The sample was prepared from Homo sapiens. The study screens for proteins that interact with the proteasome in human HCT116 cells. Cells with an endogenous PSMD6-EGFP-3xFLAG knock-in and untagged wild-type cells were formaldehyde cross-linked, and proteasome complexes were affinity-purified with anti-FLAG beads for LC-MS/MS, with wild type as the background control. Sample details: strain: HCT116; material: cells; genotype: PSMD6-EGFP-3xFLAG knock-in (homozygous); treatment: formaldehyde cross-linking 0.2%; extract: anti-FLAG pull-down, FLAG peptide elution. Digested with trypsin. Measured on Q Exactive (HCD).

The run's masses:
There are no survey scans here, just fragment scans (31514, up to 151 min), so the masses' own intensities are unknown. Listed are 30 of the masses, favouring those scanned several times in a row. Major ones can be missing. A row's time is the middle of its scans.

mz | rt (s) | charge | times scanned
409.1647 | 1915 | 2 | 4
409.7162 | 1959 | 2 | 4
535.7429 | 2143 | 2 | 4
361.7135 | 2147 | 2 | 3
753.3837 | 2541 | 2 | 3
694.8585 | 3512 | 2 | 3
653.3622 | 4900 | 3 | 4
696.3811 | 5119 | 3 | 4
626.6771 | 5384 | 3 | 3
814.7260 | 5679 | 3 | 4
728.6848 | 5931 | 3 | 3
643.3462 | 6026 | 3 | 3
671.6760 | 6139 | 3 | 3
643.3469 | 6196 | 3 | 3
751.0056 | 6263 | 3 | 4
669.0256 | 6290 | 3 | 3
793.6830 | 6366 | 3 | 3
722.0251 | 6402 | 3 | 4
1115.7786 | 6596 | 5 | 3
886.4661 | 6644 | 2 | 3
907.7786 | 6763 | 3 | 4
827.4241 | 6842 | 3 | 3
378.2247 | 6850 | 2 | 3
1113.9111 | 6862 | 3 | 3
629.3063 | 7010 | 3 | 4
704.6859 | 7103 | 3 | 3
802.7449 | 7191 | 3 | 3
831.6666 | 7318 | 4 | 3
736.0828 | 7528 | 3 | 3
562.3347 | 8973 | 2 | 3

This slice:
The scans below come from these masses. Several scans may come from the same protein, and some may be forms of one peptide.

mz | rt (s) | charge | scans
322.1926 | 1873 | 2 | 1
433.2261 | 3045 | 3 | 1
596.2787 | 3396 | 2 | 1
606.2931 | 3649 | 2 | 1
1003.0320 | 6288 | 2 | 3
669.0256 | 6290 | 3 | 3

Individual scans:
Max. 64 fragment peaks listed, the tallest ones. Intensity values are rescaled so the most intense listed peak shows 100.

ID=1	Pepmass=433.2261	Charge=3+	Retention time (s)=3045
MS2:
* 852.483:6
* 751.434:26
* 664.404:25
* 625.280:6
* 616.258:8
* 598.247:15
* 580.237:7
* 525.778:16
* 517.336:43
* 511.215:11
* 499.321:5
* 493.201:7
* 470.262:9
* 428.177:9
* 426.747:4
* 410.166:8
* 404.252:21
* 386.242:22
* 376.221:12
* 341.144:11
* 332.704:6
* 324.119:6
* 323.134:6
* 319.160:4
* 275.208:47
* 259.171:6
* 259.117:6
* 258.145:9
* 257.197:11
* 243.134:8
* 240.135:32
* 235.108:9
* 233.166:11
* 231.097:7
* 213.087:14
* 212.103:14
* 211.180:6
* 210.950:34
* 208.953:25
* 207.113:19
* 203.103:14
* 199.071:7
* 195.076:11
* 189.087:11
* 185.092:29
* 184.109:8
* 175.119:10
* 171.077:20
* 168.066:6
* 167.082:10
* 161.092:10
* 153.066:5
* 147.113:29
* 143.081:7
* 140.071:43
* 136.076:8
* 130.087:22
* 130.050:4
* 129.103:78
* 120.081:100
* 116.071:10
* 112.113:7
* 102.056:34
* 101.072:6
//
Ranked matches:
  QTESTSFLEKK [0.99]
Protein: Proteasome subunit alpha type-6 (PSMA6, P60900)
Peaks accounted for: 147.113 (y1), 275.208 (y2), 404.252 (y3), 517.336 (y4), 259.171 (y4++), 664.404 (y5), 332.704 (y5++), 751.434 (y6), 376.221 (y6++), 852.483 (y7), 426.747 (y7++), 470.262 (y8++), 129.103 (y1-H2O), 130.087 (y1-NH3), 257.197 (y2-H2O), 386.242 (y3-H2O), 499.321 (y4-H2O), 525.778 (y9-H2O++), 212.103 (b2-H2O), 213.087 (b2-NH3), 341.144 (b3-H2O), 428.177 (b4-H2O), 616.258 (b6-H2O), 101.072 (a1), 161.092 (internal ST-CO), 171.077 (internal ST-H2O), 189.087 (internal ST), 203.103 (internal TE-CO), 207.113 (internal SF-CO), 231.097 (internal TE), 235.108 (internal SF), 240.135 (internal EK-H2O), 243.134 (internal LE), 258.145 (internal EK), 102.056 (imm. E), 120.081 (imm. F)

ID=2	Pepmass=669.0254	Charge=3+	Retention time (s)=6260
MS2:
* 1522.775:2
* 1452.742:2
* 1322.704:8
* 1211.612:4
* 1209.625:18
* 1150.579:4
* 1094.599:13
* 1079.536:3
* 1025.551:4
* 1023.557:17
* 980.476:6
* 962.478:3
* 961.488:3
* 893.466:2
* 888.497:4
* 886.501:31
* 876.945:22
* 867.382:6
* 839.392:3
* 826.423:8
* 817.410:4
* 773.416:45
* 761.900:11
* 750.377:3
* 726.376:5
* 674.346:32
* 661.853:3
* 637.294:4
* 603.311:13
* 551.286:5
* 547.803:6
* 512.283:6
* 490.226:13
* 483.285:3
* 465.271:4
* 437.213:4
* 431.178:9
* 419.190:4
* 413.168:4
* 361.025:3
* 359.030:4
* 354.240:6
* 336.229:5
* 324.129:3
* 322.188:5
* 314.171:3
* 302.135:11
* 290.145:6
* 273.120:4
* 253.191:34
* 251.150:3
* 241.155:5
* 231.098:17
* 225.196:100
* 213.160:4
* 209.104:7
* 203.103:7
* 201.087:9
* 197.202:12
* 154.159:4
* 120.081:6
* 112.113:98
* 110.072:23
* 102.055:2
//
Ranked matches:
  [Delta:H(2)C(2)]-ILTEAEIDAHLVALAERD [0.80]
Protein: Proteasome subunit alpha type-6 (PSMA6, P60900), if the peptide is right
Peaks accounted for: 290.145 (y2), 419.190 (y3), 490.226 (y4), 603.311 (y5), 674.346 (y6), 773.416 (y7), 886.501 (y8), 1023.557 (y9), 512.283 (y9++), 1094.599 (y10), 547.803 (y10++), 1209.625 (y11), 1322.704 (y12), 661.853 (y12++), 726.376 (y13++), 1522.775 (y14), 761.900 (y14++), 826.423 (y15++), 876.945 (y16++), 253.191 (b2), 354.240 (b3), 483.285 (b4), 273.120 (y2-NH3), 817.410 (y15-H2O++), 336.229 (b3-H2O), 465.271 (b4-H2O), 893.466 (b8-H2O), 551.286 (b10-H2O++), 112.113 (a1), 225.196 (a2), 201.087 (internal EA), 203.103 (internal TE-CO), 209.104 (internal AH), 213.160 (internal LV), 231.098 (internal TE), 251.150 (internal HL), 302.135 (internal TEA), 314.171 (internal AEI), 322.188 (internal AHL), 324.129 (internal DAH), 431.178 (internal TEAE), 437.213 (internal IDAH), 102.055 (imm. E), 110.072 (imm. H)

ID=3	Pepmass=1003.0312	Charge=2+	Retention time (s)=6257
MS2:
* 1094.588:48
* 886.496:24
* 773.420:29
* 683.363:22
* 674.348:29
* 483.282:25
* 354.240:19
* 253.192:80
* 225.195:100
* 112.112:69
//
Ranked matches:
  [Delta:H(2)C(2)]-ILTEAEIDAHLVALAERD [0.40]
Protein: Proteasome subunit alpha type-6 (PSMA6, P60900), if the peptide is right
Peaks accounted for: 674.348 (y6), 773.420 (y7), 886.496 (y8), 1094.588 (y10), 253.192 (b2), 354.240 (b3), 483.282 (b4), 683.363 (b6), 112.112 (a1), 225.195 (a2)

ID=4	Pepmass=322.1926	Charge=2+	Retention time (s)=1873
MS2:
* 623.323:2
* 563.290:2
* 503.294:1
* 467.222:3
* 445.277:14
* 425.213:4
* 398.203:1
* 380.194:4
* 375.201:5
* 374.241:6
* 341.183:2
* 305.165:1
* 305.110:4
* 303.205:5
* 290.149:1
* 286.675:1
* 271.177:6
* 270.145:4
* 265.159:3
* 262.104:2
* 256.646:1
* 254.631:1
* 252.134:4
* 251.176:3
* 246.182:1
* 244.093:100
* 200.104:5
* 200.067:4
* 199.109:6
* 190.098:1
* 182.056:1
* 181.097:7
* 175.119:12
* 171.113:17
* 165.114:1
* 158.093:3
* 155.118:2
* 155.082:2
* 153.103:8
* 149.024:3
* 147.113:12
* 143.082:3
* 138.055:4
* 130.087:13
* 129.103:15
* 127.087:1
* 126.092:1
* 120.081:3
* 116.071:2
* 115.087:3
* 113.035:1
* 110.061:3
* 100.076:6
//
Ranked matches:
  [Delta:H(2)C(2)]-ATAAGVK [0.70]
Protein: Proteasome subunit alpha type-6 (PSMA6, P60900), if the peptide is right
Peaks accounted for: 147.113 (y1), 246.182 (y2), 303.205 (y3), 374.241 (y4), 445.277 (y5), 199.109 (b2), 270.145 (b3), 341.183 (b4), 398.203 (b5), 129.103 (y1-H2O), 130.087 (y1-NH3), 181.097 (b2-H2O), 252.134 (b3-H2O), 380.194 (b5-H2O), 171.113 (a2), 200.104 (internal AAG)

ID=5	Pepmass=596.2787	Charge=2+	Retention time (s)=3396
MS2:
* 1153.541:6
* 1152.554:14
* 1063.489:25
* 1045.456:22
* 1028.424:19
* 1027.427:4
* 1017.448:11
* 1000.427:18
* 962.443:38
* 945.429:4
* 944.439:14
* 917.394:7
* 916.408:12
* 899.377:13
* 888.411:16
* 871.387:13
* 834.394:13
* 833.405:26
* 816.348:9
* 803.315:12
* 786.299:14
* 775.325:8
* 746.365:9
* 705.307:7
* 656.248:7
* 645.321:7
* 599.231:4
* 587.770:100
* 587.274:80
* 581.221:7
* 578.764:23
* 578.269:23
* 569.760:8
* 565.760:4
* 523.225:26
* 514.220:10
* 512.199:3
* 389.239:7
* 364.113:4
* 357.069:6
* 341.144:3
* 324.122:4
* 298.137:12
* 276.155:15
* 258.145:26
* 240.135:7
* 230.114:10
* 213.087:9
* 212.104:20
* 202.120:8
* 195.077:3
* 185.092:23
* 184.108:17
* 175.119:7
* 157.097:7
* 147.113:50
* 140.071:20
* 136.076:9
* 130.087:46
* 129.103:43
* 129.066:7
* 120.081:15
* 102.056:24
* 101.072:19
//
Ranked matches: none found

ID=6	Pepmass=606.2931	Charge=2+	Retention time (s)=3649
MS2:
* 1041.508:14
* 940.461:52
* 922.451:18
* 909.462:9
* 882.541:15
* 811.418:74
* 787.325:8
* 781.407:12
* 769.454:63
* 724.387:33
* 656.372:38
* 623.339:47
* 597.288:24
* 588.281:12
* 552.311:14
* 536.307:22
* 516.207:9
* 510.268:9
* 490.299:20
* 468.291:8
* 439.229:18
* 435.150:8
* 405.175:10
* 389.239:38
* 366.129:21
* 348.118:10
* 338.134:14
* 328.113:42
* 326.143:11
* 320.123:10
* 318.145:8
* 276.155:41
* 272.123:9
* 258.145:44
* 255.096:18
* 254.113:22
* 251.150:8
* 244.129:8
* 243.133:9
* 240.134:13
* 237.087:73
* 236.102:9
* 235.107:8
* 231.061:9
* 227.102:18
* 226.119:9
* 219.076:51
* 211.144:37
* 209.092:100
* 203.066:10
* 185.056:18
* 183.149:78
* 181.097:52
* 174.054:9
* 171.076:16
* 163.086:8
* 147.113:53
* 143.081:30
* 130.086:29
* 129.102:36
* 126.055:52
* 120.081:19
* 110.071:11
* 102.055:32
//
Ranked matches:
  [Acetyl]-QTESTSFLEK [0.85]
Protein: Proteasome subunit alpha type-6 (PSMA6, P60900)
Peaks accounted for: 147.113 (y1), 276.155 (y2), 389.239 (y3), 536.307 (y4), 623.339 (y5), 724.387 (y6), 811.418 (y7), 940.461 (y8), 1041.508 (y9), 171.076 (b1), 272.123 (b2), 129.102 (y1-H2O), 130.086 (y1-NH3), 258.145 (y2-H2O), 922.451 (y8-H2O), 254.113 (b2-H2O), 255.096 (b2-NH3), 143.081 (a1), 244.129 (a2), 597.288 (precursor-H2O++), 102.055 (imm. E), 120.081 (imm. F)

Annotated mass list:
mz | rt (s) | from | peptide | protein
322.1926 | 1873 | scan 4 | [Delta:H(2)C(2)]-ATAAGVK (uncertain) | PSMA6, if the peptide is right
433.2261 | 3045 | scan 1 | QTESTSFLEKK | PSMA6
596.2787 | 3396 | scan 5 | unknown | -
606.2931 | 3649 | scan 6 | [Acetyl]-QTESTSFLEK | PSMA6
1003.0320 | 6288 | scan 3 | [Delta:H(2)C(2)]-ILTEAEIDAHLVALAERD (only a guess) | PSMA6, if the peptide is right
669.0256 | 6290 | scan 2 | [Delta:H(2)C(2)]-ILTEAEIDAHLVALAERD (uncertain) | PSMA6, if the peptide is right

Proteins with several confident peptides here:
- Scans 1 and 6: 2 peptides of Proteasome subunit alpha type-6 (PSMA6, P60900). These scans cover residues 172-182 of its 246 residues. Scans 2, 3 and 4 may belong here too.